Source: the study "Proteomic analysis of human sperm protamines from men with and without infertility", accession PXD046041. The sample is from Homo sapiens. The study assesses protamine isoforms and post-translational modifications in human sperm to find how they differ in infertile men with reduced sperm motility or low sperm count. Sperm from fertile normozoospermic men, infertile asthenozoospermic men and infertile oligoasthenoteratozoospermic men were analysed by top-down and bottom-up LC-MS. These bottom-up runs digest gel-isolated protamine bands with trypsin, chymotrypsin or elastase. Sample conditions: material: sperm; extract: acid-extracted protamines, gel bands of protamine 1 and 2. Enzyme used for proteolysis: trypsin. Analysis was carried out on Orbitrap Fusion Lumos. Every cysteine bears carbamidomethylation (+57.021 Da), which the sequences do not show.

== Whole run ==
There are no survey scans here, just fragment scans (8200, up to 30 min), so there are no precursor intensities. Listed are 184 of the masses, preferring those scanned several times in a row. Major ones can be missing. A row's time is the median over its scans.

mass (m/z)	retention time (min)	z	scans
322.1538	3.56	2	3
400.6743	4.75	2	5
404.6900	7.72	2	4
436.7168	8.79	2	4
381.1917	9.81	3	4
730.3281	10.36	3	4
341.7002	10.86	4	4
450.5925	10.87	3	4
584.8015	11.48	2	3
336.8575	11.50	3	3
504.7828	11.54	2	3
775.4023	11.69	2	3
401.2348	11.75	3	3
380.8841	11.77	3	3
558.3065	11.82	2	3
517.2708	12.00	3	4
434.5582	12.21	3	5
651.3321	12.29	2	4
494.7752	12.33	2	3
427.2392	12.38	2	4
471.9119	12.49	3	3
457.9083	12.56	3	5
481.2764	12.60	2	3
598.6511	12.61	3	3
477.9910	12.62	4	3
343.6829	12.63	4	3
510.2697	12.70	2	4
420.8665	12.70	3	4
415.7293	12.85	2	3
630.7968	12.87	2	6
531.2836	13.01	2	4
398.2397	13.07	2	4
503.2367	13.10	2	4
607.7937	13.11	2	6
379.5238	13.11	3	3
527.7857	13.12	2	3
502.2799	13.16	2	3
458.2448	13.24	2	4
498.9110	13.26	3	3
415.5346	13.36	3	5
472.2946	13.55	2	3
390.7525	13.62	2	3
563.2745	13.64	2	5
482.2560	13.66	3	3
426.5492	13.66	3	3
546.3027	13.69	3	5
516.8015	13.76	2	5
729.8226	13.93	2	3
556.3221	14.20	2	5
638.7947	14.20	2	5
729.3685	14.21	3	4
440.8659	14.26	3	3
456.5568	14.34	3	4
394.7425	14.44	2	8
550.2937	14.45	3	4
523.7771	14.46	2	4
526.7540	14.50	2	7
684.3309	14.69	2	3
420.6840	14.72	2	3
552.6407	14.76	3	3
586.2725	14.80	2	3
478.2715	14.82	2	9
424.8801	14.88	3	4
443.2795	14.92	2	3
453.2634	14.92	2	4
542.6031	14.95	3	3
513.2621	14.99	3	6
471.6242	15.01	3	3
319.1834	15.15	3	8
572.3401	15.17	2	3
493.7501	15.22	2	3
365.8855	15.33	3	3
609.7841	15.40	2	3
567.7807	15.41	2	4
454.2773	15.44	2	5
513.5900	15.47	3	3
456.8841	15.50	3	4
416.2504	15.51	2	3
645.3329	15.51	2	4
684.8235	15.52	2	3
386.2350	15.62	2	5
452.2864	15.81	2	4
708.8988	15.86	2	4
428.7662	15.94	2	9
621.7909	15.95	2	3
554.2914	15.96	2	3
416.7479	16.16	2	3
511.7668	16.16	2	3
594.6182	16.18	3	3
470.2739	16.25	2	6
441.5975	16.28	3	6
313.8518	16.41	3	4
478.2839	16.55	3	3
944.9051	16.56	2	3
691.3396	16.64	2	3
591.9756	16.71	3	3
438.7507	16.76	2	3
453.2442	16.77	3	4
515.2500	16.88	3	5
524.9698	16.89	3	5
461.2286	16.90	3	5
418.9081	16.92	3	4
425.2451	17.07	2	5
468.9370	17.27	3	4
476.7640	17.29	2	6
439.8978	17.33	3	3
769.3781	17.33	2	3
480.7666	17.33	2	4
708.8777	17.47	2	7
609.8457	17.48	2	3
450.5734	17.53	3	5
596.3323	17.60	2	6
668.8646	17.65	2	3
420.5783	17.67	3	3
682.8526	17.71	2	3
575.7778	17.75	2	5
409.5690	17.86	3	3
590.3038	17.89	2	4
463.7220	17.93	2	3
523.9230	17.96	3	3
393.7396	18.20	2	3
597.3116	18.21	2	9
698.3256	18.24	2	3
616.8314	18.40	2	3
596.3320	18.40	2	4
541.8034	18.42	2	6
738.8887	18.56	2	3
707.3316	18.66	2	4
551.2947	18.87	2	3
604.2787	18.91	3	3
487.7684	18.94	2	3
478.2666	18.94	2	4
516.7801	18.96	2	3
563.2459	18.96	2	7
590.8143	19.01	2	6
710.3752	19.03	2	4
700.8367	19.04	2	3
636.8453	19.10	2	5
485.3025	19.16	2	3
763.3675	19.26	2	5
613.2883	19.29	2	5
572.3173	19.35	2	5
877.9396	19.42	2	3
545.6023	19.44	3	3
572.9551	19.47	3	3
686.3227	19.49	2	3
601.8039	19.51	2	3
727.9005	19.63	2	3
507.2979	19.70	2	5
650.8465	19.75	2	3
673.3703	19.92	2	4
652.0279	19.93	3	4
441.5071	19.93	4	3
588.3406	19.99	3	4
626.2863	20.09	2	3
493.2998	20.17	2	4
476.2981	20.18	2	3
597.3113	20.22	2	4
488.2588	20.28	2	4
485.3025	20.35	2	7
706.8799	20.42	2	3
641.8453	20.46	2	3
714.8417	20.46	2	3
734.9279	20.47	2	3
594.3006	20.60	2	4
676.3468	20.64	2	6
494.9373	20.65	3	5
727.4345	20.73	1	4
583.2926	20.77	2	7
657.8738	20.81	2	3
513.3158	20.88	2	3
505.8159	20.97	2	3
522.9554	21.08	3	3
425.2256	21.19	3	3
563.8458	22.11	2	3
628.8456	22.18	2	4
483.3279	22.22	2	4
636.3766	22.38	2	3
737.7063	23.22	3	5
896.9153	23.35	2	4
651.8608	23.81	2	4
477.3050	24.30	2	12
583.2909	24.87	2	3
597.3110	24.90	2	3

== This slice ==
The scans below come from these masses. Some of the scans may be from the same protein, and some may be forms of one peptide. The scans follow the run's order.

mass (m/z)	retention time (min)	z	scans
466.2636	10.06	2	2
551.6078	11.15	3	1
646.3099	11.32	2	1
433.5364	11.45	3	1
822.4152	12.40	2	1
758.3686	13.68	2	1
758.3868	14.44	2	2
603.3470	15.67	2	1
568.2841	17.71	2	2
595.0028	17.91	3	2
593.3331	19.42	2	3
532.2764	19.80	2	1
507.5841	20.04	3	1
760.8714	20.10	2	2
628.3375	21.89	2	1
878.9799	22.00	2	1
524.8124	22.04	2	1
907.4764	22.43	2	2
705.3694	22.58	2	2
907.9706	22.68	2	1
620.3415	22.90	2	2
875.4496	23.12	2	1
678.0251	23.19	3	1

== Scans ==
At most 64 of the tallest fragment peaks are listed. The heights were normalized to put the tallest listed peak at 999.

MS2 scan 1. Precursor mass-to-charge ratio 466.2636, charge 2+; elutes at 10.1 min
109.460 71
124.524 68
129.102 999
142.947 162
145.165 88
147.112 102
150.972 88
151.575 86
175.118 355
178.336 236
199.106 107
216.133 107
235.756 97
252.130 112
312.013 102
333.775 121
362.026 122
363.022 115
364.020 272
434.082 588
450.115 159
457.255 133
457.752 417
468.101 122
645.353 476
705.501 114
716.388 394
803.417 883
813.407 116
Interpreted peaks: 147.112 [y1 +K], 645.353 [y7], 716.388 [y8 +A], 803.417 [y9 +S], 216.133 [b2 +KS], 129.102 [y1-H2O], 199.106 [b2-NH3], 457.255 [prec-H2O²⁺]
Likeliest peptide: KSAPSTGGVK
P(correct): 80%
From: Histone H3.3 (H3-3A, P84243), if the peptide is right

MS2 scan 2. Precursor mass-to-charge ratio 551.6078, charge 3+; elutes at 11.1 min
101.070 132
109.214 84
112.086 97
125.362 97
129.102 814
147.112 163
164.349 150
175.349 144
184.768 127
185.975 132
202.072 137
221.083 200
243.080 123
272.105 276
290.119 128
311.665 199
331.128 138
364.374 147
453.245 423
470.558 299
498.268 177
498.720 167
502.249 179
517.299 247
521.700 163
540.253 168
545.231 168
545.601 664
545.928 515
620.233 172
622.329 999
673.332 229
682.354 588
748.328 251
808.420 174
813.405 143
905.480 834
Interpreted peaks: 147.112 [y1 +K], 622.329 [y6], 311.665 [y6²⁺], 905.480 [y9 +PSV], 453.245 [y9²⁺], 620.233 [b5], 748.328 [b6 +K], 129.102 [y1-H2O], 272.105 [b2-NH3], 545.601 [prec-H2O³⁺], 545.928 [prec-NH3³⁺]
Likeliest peptide: CKDSQ(+0.98)KPSVPSHGPK
P(correct): 85%
From: Ciliary microtubule inner protein 3 (CIMIP3, X6R8D5)

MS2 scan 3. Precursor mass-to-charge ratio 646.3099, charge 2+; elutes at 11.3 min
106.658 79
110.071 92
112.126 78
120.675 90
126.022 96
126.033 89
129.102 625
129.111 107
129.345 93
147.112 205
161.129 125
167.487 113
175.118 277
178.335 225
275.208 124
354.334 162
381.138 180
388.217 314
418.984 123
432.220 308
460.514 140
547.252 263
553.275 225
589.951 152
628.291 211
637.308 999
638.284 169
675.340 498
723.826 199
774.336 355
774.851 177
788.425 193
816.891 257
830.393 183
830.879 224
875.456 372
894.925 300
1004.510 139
Interpreted peaks: 175.118 [y1 +R], 432.220 [y3 +QE], 547.252 [y4 +D], 675.340 [y5 +K], 788.425 [y6 +I], 875.456 [y7 +S], 1004.510 [y8 +E], 553.275 [y9²⁺ +T], 637.308 [prec-H2O²⁺]
Likeliest peptide: EGTESIKDQER
P(correct): 99%
From: Fibrous sheath-interacting protein 2 (FSIP2, Q5CZC0)

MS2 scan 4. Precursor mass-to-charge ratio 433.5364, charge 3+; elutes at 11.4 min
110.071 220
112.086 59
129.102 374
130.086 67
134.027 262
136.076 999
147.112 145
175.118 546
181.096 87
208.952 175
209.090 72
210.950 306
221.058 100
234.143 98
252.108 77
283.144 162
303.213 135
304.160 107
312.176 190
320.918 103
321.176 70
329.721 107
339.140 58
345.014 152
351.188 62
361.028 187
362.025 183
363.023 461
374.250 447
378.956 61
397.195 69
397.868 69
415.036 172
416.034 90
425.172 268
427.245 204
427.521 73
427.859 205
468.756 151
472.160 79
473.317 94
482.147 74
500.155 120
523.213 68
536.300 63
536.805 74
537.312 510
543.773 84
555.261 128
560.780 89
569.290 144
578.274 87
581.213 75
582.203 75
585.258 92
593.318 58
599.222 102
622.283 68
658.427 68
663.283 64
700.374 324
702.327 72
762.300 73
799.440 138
Interpreted peaks: 175.118 [y1 +R], 303.213 [y2 +K], 374.250 [y3 +A], 537.312 [y4 +Y], 700.374 [y5 +Y], 799.440 [y6 +V], 468.756 [y7²⁺ +H], 500.155 [b4], 599.222 [b5 +V], 560.780 [y9-H2O²⁺], 482.147 [b4-H2O], 581.213 [b5-H2O], 472.160 [a4], 427.859 [prec-NH3³⁺], 110.071 [immonium H], 112.086 [immonium R-NH3], 136.076 [immonium Y]
Likeliest peptide: CSN(+0.98)HVYYAKR
P(correct): 98%
From: Acrosin-binding protein (ACRBP, Q8NEB7)

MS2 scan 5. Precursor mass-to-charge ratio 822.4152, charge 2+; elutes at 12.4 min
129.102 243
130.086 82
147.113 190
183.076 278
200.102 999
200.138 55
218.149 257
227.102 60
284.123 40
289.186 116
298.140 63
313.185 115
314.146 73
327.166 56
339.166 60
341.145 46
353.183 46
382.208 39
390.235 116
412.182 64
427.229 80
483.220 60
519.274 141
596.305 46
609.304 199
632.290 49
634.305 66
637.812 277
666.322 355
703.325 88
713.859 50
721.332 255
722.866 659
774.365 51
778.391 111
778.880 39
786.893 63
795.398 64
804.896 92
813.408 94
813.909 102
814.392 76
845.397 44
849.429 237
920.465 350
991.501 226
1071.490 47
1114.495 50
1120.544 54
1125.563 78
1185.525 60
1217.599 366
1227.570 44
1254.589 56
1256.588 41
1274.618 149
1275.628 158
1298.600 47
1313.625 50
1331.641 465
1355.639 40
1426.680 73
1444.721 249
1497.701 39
Interpreted peaks: 147.113 [y1 +K], 218.149 [y2 +A], 289.186 [y3 +A], 390.235 [y4 +T], 519.274 [y5 +E], 634.305 [y6 +D], 721.332 [y7 +S], 849.429 [y8 +K], 920.465 [y9 +A], 991.501 [y10 +A], 1120.544 [y11 +E], 1217.599 [y12 +P], 609.304 [y12²⁺], 1274.618 [y13 +G], 637.812 [y13²⁺], 1331.641 [y14 +G], 666.322 [y14²⁺], 1444.721 [y15 +L], 722.866 [y15²⁺], 786.893 [y16²⁺ +Q], 200.102 [b2 +AQ], 313.185 [b3 +L], 427.229 [b5 +GG], 795.398 [b9], 1254.589 [b13], 1355.639 [b14 +T], 1426.680 [b15 +A], 1497.701 [b16 +A], 129.102 [y1-H2O], 130.086 [y1-NH3], 200.138 [y2-H2O], 703.325 [y7-H2O], 1313.625 [y14-H2O], 713.859 [y15-H2O²⁺], 183.076 [b2-NH3], 353.183 [b4-NH3], 813.408 [prec-H2O²⁺], 227.102 [int. PE], 284.123 [int. GPE], 298.140 [int. PEA], 341.145 [int. GGPE], 813.909 [prec-H2O²⁺ isotope], 1275.628 [y13 isotope]
Likeliest peptide: AQLGGPEAAKSDETAAK
P(correct): 99%
From: Heat shock protein beta-1 (HSPB1, P04792)

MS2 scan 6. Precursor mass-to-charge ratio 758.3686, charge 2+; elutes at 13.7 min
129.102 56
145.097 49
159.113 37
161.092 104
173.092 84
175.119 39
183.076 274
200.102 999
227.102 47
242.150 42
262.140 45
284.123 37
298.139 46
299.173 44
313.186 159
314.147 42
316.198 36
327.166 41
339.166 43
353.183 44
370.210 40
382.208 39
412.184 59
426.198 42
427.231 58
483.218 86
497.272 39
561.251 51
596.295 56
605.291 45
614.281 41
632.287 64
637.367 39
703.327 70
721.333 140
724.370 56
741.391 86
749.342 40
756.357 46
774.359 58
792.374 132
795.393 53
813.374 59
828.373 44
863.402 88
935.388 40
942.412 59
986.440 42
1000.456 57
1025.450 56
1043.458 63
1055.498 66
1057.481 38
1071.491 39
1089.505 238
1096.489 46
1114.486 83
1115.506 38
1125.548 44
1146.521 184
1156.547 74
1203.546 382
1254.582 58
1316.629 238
Compared with scan 5, this peptide measures about 128.09 Da lighter. Recurring here: that scan's b2, b3, b5, b9 and b13. Shifted by that mass: scan 5's y3 to 161.092 (y2 here), y4 to 262.140 (y3 here), y8 to 721.333 (y7 here), y9 to 792.374 (y8 here), y10 to 863.402 (y9 here).
Interpreted peaks: 161.092 [y2 +AA], 262.140 [y3 +T], 721.333 [y7], 792.374 [y8 +A], 863.402 [y9 +A], 1089.505 [y11 +PE], 1146.521 [y12 +G], 1203.546 [y13 +G], 1316.629 [y14 +L], 200.102 [b2 +AQ], 313.186 [b3 +L], 370.210 [b4 +G], 427.231 [b5 +G], 724.370 [b8 +PEA], 795.393 [b9 +A], 1125.548 [b12 +KSD], 1254.582 [b13 +E], 703.327 [y7-H2O], 774.359 [y8-H2O], 1071.491 [y11-H2O], 183.076 [b2-NH3], 353.183 [b4-NH3], 145.097 [int. TA-CO], 173.092 [int. TA], 227.102 [int. PE], 242.150 [int. QL], 284.123 [int. GPE], 298.139 [int. PEA], 299.173 [int. QLG], 497.272 [int. PEAAK]
Likeliest peptide: AQLGGPEAAKSDETAA
P(correct): 99%
From: Heat shock protein beta-1 (HSPB1, P04792)

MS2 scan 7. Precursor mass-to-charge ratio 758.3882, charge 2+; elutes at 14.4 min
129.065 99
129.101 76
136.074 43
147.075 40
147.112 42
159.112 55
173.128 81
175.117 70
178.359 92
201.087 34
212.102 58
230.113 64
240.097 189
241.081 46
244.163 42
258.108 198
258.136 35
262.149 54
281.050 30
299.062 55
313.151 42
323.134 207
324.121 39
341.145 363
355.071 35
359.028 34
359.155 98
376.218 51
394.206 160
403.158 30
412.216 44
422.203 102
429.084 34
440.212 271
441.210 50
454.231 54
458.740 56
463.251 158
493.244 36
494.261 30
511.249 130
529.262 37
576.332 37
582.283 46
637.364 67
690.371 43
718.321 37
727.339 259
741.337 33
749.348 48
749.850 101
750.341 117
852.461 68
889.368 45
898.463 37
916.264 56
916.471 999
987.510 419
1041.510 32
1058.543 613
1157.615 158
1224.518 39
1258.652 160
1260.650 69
Interpreted peaks: 147.112 [y1 +K], 376.218 [y3 +TQ], 463.251 [y4 +S], 576.332 [y5 +I], 690.371 [y6 +N], 916.471 [y8 +PE], 458.740 [y8²⁺], 987.510 [y9 +A], 494.261 [y9²⁺], 1058.543 [y10 +A], 1157.615 [y11 +V], 1258.652 [y12 +T], 258.108 [b2 +EQ], 359.155 [b3 +T], 529.262 [b5 +VA], 129.101 [y1-H2O], 898.463 [y8-H2O], 1041.510 [y10-NH3], 240.097 [b2-H2O], 241.081 [b2-NH3], 341.145 [b3-H2O], 440.212 [b4-H2O], 511.249 [b5-H2O], 582.283 [b6-H2O], 230.113 [a2], 454.231 [int. PENI]
Likeliest peptide: EQTVAAPENISTQK
P(correct): 99%
From: Protein SPATA31F1 (SPATA31F1, Q6ZU69)

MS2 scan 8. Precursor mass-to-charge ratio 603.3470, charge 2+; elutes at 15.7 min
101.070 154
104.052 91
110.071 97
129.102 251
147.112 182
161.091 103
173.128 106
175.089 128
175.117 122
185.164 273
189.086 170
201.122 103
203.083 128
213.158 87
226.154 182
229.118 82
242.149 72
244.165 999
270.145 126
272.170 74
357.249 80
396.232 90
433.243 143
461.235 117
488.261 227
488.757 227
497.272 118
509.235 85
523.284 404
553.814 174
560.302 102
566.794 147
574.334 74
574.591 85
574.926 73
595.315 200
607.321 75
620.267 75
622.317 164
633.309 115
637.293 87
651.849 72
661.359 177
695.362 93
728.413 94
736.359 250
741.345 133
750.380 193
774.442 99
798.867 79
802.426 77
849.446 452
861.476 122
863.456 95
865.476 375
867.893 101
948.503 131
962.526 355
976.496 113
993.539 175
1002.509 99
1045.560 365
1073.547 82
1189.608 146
Interpreted peaks: 147.112 [y1 +K], 244.165 [y2 +P], 357.249 [y3 +L], 728.413 [y6 +EEL], 865.476 [y7 +H], 433.243 [y7²⁺], 993.539 [y8 +Q], 497.272 [y8²⁺], 553.814 [y9²⁺ +L], 213.158 [b2 +VL], 607.321 [b5 +QHE], 736.359 [b6 +E], 849.446 [b7 +L], 962.526 [b8 +L], 129.102 [y1-H2O], 226.154 [y2-H2O], 976.496 [y8-NH3], 488.261 [y8-H2O²⁺], 488.757 [y8-NH3²⁺], 185.164 [a2], 242.149 [int. LQ], 509.235 [int. HEEL], 101.070 [immonium Q], 110.071 [immonium H]
Likeliest peptide: VLQHEELLPK
P(correct): 99%
From: Sperm-associated microtubule inner protein 5 (SPMIP5, Q8WW14)

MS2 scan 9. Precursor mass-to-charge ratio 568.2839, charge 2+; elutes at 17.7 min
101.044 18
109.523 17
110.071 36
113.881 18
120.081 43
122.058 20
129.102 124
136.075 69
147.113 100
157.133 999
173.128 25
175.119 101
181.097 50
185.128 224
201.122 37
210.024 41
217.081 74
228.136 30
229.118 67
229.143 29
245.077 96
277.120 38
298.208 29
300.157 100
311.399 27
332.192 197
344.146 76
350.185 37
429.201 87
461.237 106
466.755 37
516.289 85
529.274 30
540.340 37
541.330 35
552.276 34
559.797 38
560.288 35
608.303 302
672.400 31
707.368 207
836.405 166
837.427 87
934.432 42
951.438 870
Interpreted peaks: 147.113 [y1 +K], 332.192 [y3 +GQ], 461.237 [y4 +E], 608.303 [y5 +F], 707.368 [y6 +V], 836.405 [y7 +E], 951.438 [y8 +D], 185.128 [b2 +AI], 300.157 [b3 +D], 429.201 [b4 +E], 129.102 [y1-H2O], 157.133 [a2], 201.122 [int. ID-CO], 217.081 [int. DE-CO], 229.118 [int. ID], 245.077 [int. DE], 344.146 [int. DEV], 120.081 [immonium F]
Likeliest peptide: AIDEVFEGQK
P(correct): 99%
From: Ciliary microtubule inner protein 4 (CIMIP4, O43247)

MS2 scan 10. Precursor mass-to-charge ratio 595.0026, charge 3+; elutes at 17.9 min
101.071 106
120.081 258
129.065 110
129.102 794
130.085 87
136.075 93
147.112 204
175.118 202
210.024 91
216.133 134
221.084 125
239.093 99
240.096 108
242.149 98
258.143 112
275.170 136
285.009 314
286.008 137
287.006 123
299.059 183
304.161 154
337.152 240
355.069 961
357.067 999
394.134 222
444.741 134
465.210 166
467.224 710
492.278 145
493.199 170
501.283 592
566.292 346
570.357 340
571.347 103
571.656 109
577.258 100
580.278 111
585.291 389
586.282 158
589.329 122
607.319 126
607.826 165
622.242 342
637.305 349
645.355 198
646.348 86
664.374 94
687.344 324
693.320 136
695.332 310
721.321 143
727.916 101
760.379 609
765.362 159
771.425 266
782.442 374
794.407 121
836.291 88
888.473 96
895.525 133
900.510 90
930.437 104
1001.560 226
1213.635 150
Interpreted peaks: 147.112 [y1 +K], 275.170 [y2 +Q], 645.355 [y6], 760.379 [y7 +D], 888.473 [y8 +K], 444.741 [y8²⁺], 1001.560 [y9 +L], 501.283 [y9²⁺], 1213.635 [y11 +PD], 607.319 [y11²⁺], 727.916 [y13²⁺ +KL], 771.425 [y14²⁺ +S], 129.065 [b2 +AG], 242.149 [b3 +L], 570.357 [b6 +SKL], 782.442 [b8 +PD], 895.525 [b9 +L], 129.102 [y1-H2O], 130.085 [y1-NH3], 258.143 [y2-NH3], 492.278 [y9-H2O²⁺], 101.071 [a2], 589.329 [prec-NH3³⁺], 607.826 [y11²⁺ isotope]
Likeliest peptide: AGLSKLPDLKDAEAVQK
P(correct): 99%
From: Mitochondrial import receptor subunit TOM20 homolog (TOMM20, Q15388)

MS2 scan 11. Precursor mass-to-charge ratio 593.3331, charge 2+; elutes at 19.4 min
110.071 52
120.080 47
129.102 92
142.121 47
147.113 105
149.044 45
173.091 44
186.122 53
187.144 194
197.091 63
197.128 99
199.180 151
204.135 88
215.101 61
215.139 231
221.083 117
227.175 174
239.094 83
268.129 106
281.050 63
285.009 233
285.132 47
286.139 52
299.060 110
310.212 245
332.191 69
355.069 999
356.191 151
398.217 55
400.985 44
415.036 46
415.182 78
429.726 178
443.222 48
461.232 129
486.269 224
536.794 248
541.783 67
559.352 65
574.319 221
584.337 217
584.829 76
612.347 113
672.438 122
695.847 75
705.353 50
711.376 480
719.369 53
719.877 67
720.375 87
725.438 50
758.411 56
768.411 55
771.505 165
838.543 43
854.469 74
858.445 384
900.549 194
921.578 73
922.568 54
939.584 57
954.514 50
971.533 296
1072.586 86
Interpreted peaks: 147.113 [y1 +K], 204.135 [y2 +G], 332.191 [y3 +Q], 461.232 [y4 +E], 574.319 [y5 +I], 711.376 [y6 +H], 356.191 [y6²⁺], 858.445 [y7 +F], 429.726 [y7²⁺], 971.533 [y8 +L], 486.269 [y8²⁺], 1072.586 [y9 +T], 536.794 [y9²⁺], 215.139 [b2 +LT], 612.347 [b5 +LFH], 725.438 [b6 +I], 854.469 [b7 +E], 129.102 [y1-H2O], 186.122 [y2-H2O], 443.222 [y4-H2O], 954.514 [y8-NH3], 197.128 [b2-H2O], 310.212 [b3-H2O], 187.144 [a2], 584.337 [prec-H2O²⁺], 584.829 [prec-NH3²⁺], 285.132 [int. FH], 398.217 [int. LFH], 110.071 [immonium H], 120.080 [immonium F]
Likeliest peptide: LTLFHIEQGK
P(correct): 99%
From: Isoaspartyl peptidase/L-asparaginase (ASRGL1, Q7L266)

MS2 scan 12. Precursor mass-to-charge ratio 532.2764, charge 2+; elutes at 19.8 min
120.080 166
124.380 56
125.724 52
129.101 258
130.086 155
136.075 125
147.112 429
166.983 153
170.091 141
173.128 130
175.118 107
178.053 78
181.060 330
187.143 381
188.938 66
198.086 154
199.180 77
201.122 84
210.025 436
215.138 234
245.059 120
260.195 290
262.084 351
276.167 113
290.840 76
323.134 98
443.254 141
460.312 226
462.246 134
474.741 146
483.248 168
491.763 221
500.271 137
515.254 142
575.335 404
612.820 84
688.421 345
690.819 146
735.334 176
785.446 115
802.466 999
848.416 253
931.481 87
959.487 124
Interpreted peaks: 147.112 [y1 +K], 260.195 [y2 +L], 460.312 [y4 +SL], 575.335 [y5 +D], 688.421 [y6 +L], 802.466 [y7 +N], 262.084 [b2 +NM(+15.99)], 129.101 [y1-H2O], 130.086 [y1-NH3], 785.446 [y7-NH3], 931.481 [y8-H2O], 198.086 [b2-CH4SO], 245.059 [b2-NH3], 173.128 [int. SL-CO], 201.122 [int. SL]
Likeliest peptide: NM(+15.99)NLDSLLK
P(correct): 99%
From: Isoform 7 of Septin-4 (SEPTIN4, O43236-7) (or a close relative)

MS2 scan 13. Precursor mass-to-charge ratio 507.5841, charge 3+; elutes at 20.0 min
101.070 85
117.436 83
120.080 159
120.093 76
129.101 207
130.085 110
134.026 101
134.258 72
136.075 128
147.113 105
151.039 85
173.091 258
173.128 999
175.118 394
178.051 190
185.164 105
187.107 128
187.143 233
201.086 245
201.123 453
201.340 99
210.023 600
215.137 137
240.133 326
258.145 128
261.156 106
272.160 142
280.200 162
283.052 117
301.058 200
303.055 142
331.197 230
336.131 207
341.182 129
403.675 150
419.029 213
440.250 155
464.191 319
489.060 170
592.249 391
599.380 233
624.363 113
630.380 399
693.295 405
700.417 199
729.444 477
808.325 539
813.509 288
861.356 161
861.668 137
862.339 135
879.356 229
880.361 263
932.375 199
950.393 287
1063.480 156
Interpreted peaks: 175.118 [y1 +R], 464.191 [y3 +Q(+0.98)C], 592.249 [y4 +Q], 693.295 [y5 +T], 808.325 [y6 +D], 879.356 [y7 +A], 950.393 [y8 +A], 1063.480 [y9 +L], 201.123 [b2 +TV], 272.160 [b3 +A], 861.356 [y7-H2O], 862.339 [y7-NH3], 341.182 [b4-H2O], 440.250 [b5-H2O], 624.363 [b7-H2O], 173.128 [a2], 187.107 [int. SV], 240.133 [int. VAS-H2O], 258.145 [int. VAS], 101.070 [immonium Q]
Likeliest peptide: TVASVLAADTQQ(+0.98)CR
P(correct): 95%
From: Fibrous sheath-interacting protein 2 (FSIP2, Q5CZC0)

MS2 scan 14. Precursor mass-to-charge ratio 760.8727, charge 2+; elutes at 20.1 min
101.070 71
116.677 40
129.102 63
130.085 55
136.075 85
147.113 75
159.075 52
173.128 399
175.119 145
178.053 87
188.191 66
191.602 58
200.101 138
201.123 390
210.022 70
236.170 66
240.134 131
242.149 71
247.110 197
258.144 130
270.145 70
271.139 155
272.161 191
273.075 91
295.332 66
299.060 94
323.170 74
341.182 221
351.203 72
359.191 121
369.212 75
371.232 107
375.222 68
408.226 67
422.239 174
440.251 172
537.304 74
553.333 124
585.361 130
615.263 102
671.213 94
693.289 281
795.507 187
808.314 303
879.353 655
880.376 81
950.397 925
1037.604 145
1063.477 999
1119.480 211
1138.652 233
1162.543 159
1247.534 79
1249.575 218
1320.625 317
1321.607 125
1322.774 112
The same neutral mass as scan 13, at another charge and at about the same time. Shared peaks include that scan's b2, b3, y1, y5, y6, y7, y8 and y9.
Interpreted peaks: 175.119 [y1 +R], 693.289 [y5], 808.314 [y6 +D], 879.353 [y7 +A], 950.397 [y8 +A], 1063.477 [y9 +L], 1162.543 [y10 +V], 1249.575 [y11 +S], 1320.625 [y12 +A], 201.123 [b2 +TV], 272.161 [b3 +A], 359.191 [b4 +S], 341.182 [b4-H2O], 440.251 [b5-H2O], 553.333 [b6-H2O], 173.128 [a2], 159.075 [int. AS], 240.134 [int. VAS-H2O], 258.144 [int. VAS], 101.070 [immonium Q]
Likeliest peptide: TVASVLAADTQQ(+0.98)CR
P(correct): 50%
Other possibilities: TVASVLAADTQ(+0.98)QCR (45%)
From: Fibrous sheath-interacting protein 2 (FSIP2, Q5CZC0)

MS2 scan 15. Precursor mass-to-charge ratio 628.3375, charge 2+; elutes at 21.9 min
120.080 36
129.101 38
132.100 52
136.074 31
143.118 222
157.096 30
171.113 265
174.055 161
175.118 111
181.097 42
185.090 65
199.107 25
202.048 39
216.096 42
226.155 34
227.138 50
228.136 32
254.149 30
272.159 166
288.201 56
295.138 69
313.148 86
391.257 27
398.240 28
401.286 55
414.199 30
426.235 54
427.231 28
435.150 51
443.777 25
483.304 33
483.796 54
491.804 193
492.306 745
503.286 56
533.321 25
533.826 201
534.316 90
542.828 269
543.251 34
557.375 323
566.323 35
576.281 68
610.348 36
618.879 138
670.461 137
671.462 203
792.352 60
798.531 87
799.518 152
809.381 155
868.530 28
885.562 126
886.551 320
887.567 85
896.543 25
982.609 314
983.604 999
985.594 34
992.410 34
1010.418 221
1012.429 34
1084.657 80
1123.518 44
Interpreted peaks: none
Likeliest peptide: none found

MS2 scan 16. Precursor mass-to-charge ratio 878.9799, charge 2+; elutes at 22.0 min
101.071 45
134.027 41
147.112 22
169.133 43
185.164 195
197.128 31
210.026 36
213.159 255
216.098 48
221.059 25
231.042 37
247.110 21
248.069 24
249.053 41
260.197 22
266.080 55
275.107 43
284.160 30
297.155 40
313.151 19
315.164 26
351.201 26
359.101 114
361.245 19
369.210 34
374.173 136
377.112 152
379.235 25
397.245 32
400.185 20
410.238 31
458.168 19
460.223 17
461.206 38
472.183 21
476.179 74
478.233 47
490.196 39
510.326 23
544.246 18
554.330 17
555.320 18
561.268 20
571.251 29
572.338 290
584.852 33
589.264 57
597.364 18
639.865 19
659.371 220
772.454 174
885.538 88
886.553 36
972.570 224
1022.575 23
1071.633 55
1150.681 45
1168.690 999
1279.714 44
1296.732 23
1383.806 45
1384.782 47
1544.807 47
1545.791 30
Interpreted peaks: 147.112 [y1 +K], 260.197 [y2 +L], 361.245 [y3 +T], 572.338 [y5 +PN], 659.371 [y6 +S], 772.454 [y7 +L], 885.538 [y8 +I], 972.570 [y9 +S], 1071.633 [y10 +V], 1168.690 [y11 +P], 584.852 [y11²⁺], 1544.807 [y14 +CSQ(+0.98)], 213.159 [b2 +VL], 460.223 [b4 +CS], 589.264 [b5 +Q(+0.98)], 554.330 [y5-H2O], 1150.681 [y11-H2O], 1279.714 [y12-H2O], 571.251 [b5-H2O], 185.164 [a2], 561.268 [a5], 169.133 [int. PV-CO], 197.128 [int. PV], 216.098 [int. NT], 248.069 [int. CS], 284.160 [int. PVS], 313.151 [int. PNT], 359.101 [int. CSQ(+0.98)-H2O], 377.112 [int. CSQ(+0.98)], 397.245 [int. PVSI], 400.185 [int. SPNT], 490.196 [int. LCSQ(+0.98)], 510.326 [int. PVSIL]
Likeliest peptide: VLCSQ(+0.98)PVSILSPNTLK
P(correct): 80%
From: Acrosin-binding protein (ACRBP, Q8NEB7), if the peptide is right

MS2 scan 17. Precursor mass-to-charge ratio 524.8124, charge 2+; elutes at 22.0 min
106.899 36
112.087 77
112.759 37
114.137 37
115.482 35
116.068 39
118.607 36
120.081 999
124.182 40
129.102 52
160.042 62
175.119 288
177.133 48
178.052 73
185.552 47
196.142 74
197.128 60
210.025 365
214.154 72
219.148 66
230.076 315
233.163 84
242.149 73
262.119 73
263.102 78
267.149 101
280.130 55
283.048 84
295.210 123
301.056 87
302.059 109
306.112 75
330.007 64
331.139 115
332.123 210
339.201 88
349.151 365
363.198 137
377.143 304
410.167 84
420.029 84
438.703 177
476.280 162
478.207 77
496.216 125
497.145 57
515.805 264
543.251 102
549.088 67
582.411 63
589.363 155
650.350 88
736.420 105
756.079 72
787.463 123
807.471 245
Interpreted peaks: 175.119 [y1 +R], 363.198 [y3 +ST], 476.280 [y4 +L], 589.363 [y5 +L], 807.471 [y7 +AF], 242.149 [b2 +QL], 214.154 [a2], 515.805 [prec-H2O²⁺], 112.087 [immonium R-NH3], 120.081 [immonium F]
Likeliest peptide: QLAFLLSTR
P(correct): 98%
From: Uncharacterized protein C3orf22 (C3orf22, Q8N5N4)

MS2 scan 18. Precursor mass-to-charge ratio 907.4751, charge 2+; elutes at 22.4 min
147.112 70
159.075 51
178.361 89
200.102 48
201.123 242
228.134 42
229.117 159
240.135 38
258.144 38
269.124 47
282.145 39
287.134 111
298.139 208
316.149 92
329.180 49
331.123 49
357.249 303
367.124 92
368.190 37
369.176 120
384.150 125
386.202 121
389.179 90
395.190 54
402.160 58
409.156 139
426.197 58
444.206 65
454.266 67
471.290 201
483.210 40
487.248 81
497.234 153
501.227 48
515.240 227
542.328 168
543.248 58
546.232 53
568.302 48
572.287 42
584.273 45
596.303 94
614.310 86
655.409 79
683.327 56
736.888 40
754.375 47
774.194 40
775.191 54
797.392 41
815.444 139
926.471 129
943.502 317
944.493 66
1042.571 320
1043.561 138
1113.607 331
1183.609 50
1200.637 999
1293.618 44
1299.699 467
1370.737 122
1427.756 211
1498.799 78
Interpreted peaks: 147.112 [y1 +K], 357.249 [y3 +PI], 471.290 [y4 +N], 542.328 [y5 +A], 655.409 [y6 +I], 815.444 [y7 +C], 943.502 [y8 +Q], 1042.571 [y9 +V], 1113.607 [y10 +A], 1200.637 [y11 +S], 1299.699 [y12 +V], 1370.737 [y13 +A], 1427.756 [y14 +G], 1498.799 [y15 +A], 229.117 [b2 +DL], 316.149 [b3 +S], 444.206 [b5 +AG], 515.240 [b6 +A], 614.310 [b7 +V], 454.266 [y4-NH3], 926.471 [y8-NH3], 1183.609 [y11-NH3], 298.139 [b3-H2O], 369.176 [b4-H2O], 426.197 [b5-H2O], 497.234 [b6-H2O], 596.303 [b7-H2O], 683.327 [b8-H2O], 754.375 [b9-H2O], 201.123 [a2], 487.248 [a6], 159.075 [int. SA], 200.102 [int. AGA], 228.134 [int. VQ], 240.135 [int. AVS-H2O], 258.144 [int. AVS], 287.134 [int. SAGA], 329.180 [int. LSAG], 386.202 [int. SAVQ]
Likeliest peptide: DLSAGAVSAVQCIANPIK
P(correct): 99%
From: Isoaspartyl peptidase/L-asparaginase (ASRGL1, Q7L266)

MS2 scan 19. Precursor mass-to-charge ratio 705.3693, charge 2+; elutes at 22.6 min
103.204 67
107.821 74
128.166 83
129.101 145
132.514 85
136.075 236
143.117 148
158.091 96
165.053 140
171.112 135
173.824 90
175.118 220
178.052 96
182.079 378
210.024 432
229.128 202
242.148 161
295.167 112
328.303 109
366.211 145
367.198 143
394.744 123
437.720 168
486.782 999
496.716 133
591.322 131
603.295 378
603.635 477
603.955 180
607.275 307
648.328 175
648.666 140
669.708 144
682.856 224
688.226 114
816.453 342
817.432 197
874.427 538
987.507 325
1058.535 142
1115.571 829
Interpreted peaks: 182.079 [y1 +Y], 295.167 [y2 +L], 607.275 [b5], 874.427 [b8 +PIG], 437.720 [b8²⁺], 987.507 [b9 +I], 1058.535 [b10 +A], 1115.571 [b11 +G], 242.148 [int. GIA], 136.075 [immonium Y]
Likeliest peptide: KYEADPIGIAGLY
P(correct): 99%
From: Probable inactive ribonuclease-like protein 13 (RNASE13, Q5GAN3)

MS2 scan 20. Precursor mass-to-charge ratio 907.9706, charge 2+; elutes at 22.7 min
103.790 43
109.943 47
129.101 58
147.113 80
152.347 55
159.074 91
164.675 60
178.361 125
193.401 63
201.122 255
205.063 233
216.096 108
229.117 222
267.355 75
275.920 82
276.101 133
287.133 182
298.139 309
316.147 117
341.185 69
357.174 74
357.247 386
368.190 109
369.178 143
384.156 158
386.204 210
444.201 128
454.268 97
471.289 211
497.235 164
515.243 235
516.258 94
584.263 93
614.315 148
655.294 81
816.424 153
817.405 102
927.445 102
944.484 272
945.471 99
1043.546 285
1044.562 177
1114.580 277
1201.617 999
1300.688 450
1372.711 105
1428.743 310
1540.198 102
Compared with scan 18, the neutral mass is about 0.99 Da heavier. Shared peaks include that scan's b2, b3, b5, b6, b7, y1 and y3. Moved by the same mass: scan 18's y7 to 816.424, y8 to 944.484, y9 to 1043.546, y10 to 1114.580, y11 to 1201.617.
Interpreted peaks: 147.113 [y1 +K], 357.247 [y3 +PI], 816.424 [y7], 944.484 [y8 +Q], 1043.546 [y9 +V], 1114.580 [y10 +A], 1201.617 [y11 +S], 1300.688 [y12 +V], 1428.743 [y14 +GA], 229.117 [b2 +DL], 316.147 [b3 +S], 444.201 [b5 +AG], 515.243 [b6 +A], 614.315 [b7 +V], 129.101 [y1-H2O], 927.445 [y8-NH3], 298.139 [b3-H2O], 369.178 [b4-H2O], 497.235 [b6-H2O], 201.122 [a2], 159.074 [int. SA], 216.096 [int. SAG], 287.133 [int. SAGA], 386.204 [int. SAVQ]
Likeliest peptide: DLSAGAVSAVQCIAN(+0.98)PIK
P(correct): 50%
Other possibilities: DLSAGAVSAVQ(+0.98)CIANPIK (5%)
From: Isoaspartyl peptidase/L-asparaginase (ASRGL1, Q7L266), if the peptide is right

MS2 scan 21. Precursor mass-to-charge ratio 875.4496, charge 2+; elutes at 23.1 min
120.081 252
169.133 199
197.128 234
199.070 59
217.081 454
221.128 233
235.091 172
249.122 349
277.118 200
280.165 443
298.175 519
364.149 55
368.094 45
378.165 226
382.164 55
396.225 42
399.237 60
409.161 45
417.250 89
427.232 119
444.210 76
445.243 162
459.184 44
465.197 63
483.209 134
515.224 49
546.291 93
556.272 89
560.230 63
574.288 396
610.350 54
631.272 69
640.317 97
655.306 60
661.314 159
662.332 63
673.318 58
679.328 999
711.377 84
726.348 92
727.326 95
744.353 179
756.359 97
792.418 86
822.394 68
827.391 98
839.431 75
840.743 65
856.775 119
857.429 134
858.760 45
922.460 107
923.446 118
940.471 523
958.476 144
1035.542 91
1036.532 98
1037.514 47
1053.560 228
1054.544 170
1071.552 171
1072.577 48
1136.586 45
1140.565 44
Interpreted peaks: 235.091 [y2 +ES], 382.164 [y3 +F], 483.209 [y4 +T], 679.328 [y6 +PV], 792.418 [y7 +I], 744.353 [b7], 857.429 [b8 +I], 958.476 [b9 +T], 1071.552 [b10 +I], 217.081 [y2-H2O], 364.149 [y3-H2O], 465.197 [y4-H2O], 661.314 [y6-H2O], 396.225 [b4-H2O], 726.348 [b7-H2O], 727.326 [b7-NH3], 839.431 [b8-H2O], 940.471 [b9-H2O], 1053.560 [b10-H2O], 1054.544 [b10-NH3], 169.133 [int. PV-CO], 197.128 [int. PV], 221.128 [int. TF-CO], 249.122 [int. TF], 277.118 [int. FE], 280.165 [int. PVT-H2O], 298.175 [int. PVT], 378.165 [int. TFE], 444.210 [int. SNEI], 445.243 [int. PVTF], 459.184 [int. QSNE], 574.288 [int. PVTFE], 120.081 [immonium F]
Likeliest peptide: LATQSNEITIPVTFES
P(correct): 90%
From: Heat shock protein beta-1 (HSPB1, P04792)

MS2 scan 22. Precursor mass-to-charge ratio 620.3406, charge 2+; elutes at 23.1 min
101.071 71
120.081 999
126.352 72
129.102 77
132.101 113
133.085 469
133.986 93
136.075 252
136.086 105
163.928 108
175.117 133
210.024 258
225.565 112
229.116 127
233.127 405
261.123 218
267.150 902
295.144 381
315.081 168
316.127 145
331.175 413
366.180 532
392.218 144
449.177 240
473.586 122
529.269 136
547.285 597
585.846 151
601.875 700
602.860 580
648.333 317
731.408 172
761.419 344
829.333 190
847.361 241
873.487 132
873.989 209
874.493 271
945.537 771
Interpreted peaks: 547.285 [y4], 648.333 [y5 +T], 761.419 [y6 +L], 874.493 [y7 +L], 945.537 [y8 +A], 295.144 [b2 +FF], 366.180 [b3 +A], 129.102 [y1-H2O], 331.175 [y2-H2O], 873.487 [b8-H2O], 267.150 [a2], 120.081 [immonium F]
Likeliest peptide: FFALLTPTW(+15.99)K
P(correct): 70%
From: Acrosin-binding protein (ACRBP, Q8NEB7), if the peptide is right

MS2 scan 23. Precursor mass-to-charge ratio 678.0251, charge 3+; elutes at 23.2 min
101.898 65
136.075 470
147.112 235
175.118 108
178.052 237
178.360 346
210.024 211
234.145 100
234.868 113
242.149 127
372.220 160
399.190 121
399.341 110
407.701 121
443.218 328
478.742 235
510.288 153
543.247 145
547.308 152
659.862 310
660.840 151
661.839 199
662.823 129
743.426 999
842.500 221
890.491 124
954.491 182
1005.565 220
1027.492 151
Interpreted peaks: 147.112 [y1 +K], 234.145 [y2 +S], 547.308 [y5 +VVD], 743.426 [y7 +PV], 372.220 [y7²⁺], 842.500 [y8 +V], 1005.565 [y9 +Y], 1027.492 [b10], 510.288 [int. PVVVD], 136.075 [immonium Y]
Likeliest peptide: QDLEQSLAAAYVPVVVDSK
P(correct): 90%
From: Ciliary microtubule inner protein 3 (CIMIP3, X6R8D5)

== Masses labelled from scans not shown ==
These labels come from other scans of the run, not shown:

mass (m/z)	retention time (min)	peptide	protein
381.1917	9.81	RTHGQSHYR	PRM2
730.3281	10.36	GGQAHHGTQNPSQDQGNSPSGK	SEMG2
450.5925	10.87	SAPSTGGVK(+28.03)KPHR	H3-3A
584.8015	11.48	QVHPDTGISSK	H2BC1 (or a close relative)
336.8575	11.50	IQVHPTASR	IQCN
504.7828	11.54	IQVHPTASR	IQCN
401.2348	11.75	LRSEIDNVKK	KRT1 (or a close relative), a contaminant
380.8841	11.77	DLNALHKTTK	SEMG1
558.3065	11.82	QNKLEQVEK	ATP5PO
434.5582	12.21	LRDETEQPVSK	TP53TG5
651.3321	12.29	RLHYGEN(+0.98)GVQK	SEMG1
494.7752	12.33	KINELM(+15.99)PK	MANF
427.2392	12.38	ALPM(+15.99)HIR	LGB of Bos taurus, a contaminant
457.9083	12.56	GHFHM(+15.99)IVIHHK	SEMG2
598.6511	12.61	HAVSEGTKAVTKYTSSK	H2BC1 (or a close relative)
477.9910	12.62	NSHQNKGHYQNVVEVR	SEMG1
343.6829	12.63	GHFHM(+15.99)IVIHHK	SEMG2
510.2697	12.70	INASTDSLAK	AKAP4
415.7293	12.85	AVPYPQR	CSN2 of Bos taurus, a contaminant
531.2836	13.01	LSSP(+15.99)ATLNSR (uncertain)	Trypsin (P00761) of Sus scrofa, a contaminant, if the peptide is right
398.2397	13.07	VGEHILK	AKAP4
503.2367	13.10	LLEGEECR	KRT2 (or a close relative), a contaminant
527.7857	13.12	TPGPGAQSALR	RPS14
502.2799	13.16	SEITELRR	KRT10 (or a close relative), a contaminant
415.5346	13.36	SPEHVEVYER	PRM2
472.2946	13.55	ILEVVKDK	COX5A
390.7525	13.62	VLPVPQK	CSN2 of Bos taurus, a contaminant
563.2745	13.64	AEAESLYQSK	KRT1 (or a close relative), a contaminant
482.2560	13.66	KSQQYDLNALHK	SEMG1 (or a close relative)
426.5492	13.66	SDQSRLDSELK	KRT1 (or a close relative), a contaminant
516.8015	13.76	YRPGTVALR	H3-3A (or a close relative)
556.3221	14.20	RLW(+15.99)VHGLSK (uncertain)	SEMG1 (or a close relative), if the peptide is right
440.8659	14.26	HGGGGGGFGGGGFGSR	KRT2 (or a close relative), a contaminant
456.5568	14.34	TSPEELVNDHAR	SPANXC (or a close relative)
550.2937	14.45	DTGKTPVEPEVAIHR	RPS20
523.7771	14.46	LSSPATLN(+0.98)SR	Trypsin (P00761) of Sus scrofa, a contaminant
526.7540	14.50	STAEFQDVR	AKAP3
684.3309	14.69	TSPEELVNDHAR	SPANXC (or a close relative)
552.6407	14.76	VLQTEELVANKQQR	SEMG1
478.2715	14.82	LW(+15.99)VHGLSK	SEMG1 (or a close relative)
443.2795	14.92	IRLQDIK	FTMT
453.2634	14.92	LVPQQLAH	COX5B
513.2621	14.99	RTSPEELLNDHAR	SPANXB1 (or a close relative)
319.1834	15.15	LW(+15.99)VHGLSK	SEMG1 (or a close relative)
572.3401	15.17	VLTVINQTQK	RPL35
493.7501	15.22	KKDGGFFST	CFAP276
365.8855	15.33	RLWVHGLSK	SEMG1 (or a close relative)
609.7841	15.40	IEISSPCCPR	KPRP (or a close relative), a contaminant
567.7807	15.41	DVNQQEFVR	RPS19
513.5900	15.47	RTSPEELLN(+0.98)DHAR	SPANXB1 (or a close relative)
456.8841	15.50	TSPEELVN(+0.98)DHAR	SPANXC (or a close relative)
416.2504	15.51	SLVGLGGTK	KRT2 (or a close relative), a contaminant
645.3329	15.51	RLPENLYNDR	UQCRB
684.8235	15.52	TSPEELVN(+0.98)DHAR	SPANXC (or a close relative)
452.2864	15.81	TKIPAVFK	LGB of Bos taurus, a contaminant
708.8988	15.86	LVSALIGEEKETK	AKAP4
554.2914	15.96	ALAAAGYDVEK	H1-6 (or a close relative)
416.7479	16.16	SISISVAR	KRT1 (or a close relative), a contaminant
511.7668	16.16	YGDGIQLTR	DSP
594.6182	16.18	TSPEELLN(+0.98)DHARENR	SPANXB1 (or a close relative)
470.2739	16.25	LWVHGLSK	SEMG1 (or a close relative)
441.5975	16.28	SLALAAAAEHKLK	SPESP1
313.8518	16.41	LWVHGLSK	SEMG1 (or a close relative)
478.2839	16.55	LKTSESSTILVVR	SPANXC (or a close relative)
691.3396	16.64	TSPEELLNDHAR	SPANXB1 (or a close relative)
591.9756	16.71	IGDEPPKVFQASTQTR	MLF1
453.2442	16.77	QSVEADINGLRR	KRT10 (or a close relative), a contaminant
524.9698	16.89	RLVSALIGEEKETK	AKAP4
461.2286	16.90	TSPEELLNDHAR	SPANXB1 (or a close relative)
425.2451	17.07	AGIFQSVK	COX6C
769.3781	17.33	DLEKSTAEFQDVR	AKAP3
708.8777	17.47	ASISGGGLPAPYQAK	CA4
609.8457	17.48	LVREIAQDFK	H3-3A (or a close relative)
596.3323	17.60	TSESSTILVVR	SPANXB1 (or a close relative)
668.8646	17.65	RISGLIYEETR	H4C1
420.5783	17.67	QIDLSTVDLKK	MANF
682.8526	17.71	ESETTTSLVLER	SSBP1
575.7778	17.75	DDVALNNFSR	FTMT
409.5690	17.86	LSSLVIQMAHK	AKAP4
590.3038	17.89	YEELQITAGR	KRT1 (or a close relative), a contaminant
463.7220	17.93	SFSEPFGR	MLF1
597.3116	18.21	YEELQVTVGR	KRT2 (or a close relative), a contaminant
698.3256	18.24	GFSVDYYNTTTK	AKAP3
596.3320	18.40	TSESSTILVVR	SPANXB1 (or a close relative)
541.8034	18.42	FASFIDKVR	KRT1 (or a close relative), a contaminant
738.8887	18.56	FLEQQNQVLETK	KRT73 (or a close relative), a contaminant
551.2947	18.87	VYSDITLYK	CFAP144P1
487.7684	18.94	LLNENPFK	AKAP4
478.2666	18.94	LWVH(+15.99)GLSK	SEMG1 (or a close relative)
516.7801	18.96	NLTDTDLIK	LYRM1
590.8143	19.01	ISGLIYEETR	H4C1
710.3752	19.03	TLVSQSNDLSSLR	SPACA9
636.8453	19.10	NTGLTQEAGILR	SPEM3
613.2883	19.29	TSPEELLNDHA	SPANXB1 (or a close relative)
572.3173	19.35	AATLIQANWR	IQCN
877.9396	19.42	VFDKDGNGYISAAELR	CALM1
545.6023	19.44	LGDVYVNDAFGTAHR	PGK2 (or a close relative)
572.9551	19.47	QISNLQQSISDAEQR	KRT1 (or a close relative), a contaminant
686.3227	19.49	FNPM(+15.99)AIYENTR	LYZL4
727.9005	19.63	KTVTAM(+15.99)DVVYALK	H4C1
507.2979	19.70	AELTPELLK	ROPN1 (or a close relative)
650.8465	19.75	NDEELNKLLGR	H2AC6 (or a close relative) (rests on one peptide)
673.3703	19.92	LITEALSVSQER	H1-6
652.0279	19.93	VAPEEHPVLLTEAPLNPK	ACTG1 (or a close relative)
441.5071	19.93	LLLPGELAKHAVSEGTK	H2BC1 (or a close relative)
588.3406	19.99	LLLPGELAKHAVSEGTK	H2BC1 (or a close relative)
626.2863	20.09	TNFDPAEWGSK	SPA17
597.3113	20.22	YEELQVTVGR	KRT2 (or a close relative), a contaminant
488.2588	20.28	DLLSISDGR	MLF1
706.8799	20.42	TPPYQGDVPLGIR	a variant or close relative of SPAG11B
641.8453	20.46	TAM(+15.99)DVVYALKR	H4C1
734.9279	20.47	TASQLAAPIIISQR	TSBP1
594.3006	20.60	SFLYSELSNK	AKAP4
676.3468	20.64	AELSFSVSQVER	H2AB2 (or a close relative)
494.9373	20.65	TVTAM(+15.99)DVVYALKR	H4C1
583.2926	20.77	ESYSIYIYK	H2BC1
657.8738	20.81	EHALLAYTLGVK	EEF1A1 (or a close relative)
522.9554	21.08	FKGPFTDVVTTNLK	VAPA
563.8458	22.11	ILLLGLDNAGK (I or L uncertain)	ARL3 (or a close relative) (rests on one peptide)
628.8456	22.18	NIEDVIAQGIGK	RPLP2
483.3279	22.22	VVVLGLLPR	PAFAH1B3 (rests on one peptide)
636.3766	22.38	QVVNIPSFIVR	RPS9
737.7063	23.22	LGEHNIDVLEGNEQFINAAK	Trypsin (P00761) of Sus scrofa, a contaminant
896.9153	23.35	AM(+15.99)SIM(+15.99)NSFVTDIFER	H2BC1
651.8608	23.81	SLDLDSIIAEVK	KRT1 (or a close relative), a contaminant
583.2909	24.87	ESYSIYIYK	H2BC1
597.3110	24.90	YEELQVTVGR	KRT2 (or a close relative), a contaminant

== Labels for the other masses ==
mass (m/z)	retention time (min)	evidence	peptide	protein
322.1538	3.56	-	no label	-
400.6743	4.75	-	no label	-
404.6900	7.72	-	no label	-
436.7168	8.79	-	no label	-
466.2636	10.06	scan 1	KSAPSTGGVK (uncertain)	H3-3A, if the peptide is right
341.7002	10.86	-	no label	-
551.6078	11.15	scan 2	CKDSQ(+0.98)KPSVPSHGPK	CIMIP3
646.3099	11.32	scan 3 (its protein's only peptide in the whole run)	EGTESIKDQER	FSIP2 (rests on one peptide)
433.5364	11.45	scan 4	CSN(+0.98)HVYYAKR	ACRBP
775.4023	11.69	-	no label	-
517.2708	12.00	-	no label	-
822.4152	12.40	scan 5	AQLGGPEAAKSDETAAK	HSPB1
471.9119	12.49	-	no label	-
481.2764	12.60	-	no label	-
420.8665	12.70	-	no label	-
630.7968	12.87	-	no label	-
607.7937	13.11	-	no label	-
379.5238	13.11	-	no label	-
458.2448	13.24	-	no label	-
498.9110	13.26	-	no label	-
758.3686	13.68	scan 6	AQLGGPEAAKSDETAA	HSPB1
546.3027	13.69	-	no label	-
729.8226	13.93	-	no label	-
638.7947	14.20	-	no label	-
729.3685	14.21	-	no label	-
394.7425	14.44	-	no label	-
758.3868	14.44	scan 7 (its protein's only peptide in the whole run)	EQTVAAPENISTQK	SPATA31F1 (rests on one peptide)
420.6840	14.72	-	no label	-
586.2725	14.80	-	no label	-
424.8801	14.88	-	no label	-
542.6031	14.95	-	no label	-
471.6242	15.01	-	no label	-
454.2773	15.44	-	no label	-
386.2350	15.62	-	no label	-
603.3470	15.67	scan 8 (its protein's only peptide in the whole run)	VLQHEELLPK	SPMIP5 (rests on one peptide)
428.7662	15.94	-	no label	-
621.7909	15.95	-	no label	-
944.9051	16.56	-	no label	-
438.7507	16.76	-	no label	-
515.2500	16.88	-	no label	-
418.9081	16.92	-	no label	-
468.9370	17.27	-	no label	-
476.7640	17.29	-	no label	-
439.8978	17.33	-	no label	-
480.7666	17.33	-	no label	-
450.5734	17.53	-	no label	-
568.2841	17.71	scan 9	AIDEVFEGQK	CIMIP4
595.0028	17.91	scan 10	AGLSKLPDLKDAEAVQK	TOMM20
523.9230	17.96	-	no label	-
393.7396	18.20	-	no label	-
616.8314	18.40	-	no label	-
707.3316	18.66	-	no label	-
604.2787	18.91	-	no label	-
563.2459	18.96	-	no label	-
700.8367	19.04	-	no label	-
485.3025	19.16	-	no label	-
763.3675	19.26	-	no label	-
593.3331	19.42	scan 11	LTLFHIEQGK	ASRGL1
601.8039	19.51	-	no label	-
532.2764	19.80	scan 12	NM(+15.99)NLDSLLK	SEPTIN4 (or a close relative)
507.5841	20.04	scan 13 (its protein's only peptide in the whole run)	TVASVLAADTQQ(+0.98)CR	FSIP2 (rests on one peptide)
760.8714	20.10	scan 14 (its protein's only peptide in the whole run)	TVASVLAADTQQ(+0.98)CR (site uncertain)	FSIP2 (rests on one peptide)
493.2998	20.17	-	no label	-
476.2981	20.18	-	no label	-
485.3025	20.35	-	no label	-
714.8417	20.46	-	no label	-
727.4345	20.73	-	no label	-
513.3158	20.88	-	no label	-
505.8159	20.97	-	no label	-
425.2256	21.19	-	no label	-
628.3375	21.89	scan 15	no label	-
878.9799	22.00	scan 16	VLCSQ(+0.98)PVSILSPNTLK (uncertain)	ACRBP, if the peptide is right
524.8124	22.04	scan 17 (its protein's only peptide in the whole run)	QLAFLLSTR	C3orf22 (rests on one peptide)
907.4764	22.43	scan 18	DLSAGAVSAVQCIANPIK	ASRGL1
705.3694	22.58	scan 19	KYEADPIGIAGLY	RNASE13
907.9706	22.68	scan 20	DLSAGAVSAVQCIAN(+0.98)PIK (uncertain)	ASRGL1, if the peptide is right
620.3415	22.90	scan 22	FFALLTPTW(+15.99)K (uncertain)	ACRBP, if the peptide is right
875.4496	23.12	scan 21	LATQSNEITIPVTFES	HSPB1
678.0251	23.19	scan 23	QDLEQSLAAAYVPVVVDSK	CIMIP3
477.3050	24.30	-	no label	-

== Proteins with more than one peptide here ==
- Scans 2 and 23: 2 peptides of Ciliary microtubule inner protein 3 (CIMIP3, X6R8D5). These scans cover residues 2-16 and 36-54 of its 112 residues.
- Scans 3, 13 and 14: 2 peptides of Fibrous sheath-interacting protein 2 (FSIP2, Q5CZC0). These scans cover residues 19-32 and 191-201 of its 6907 residues.
- Scans 5, 6 and 21: 3 peptides of Heat shock protein beta-1 (HSPB1, P04792). These scans cover residues 172-187 and 189-205 of its 205 residues.
- Scans 11 and 18: 2 peptides of Isoaspartyl peptidase/L-asparaginase (ASRGL1, Q7L266). These scans cover residues 86-103 and 233-242 of its 308 residues. Scan 20 may belong here too.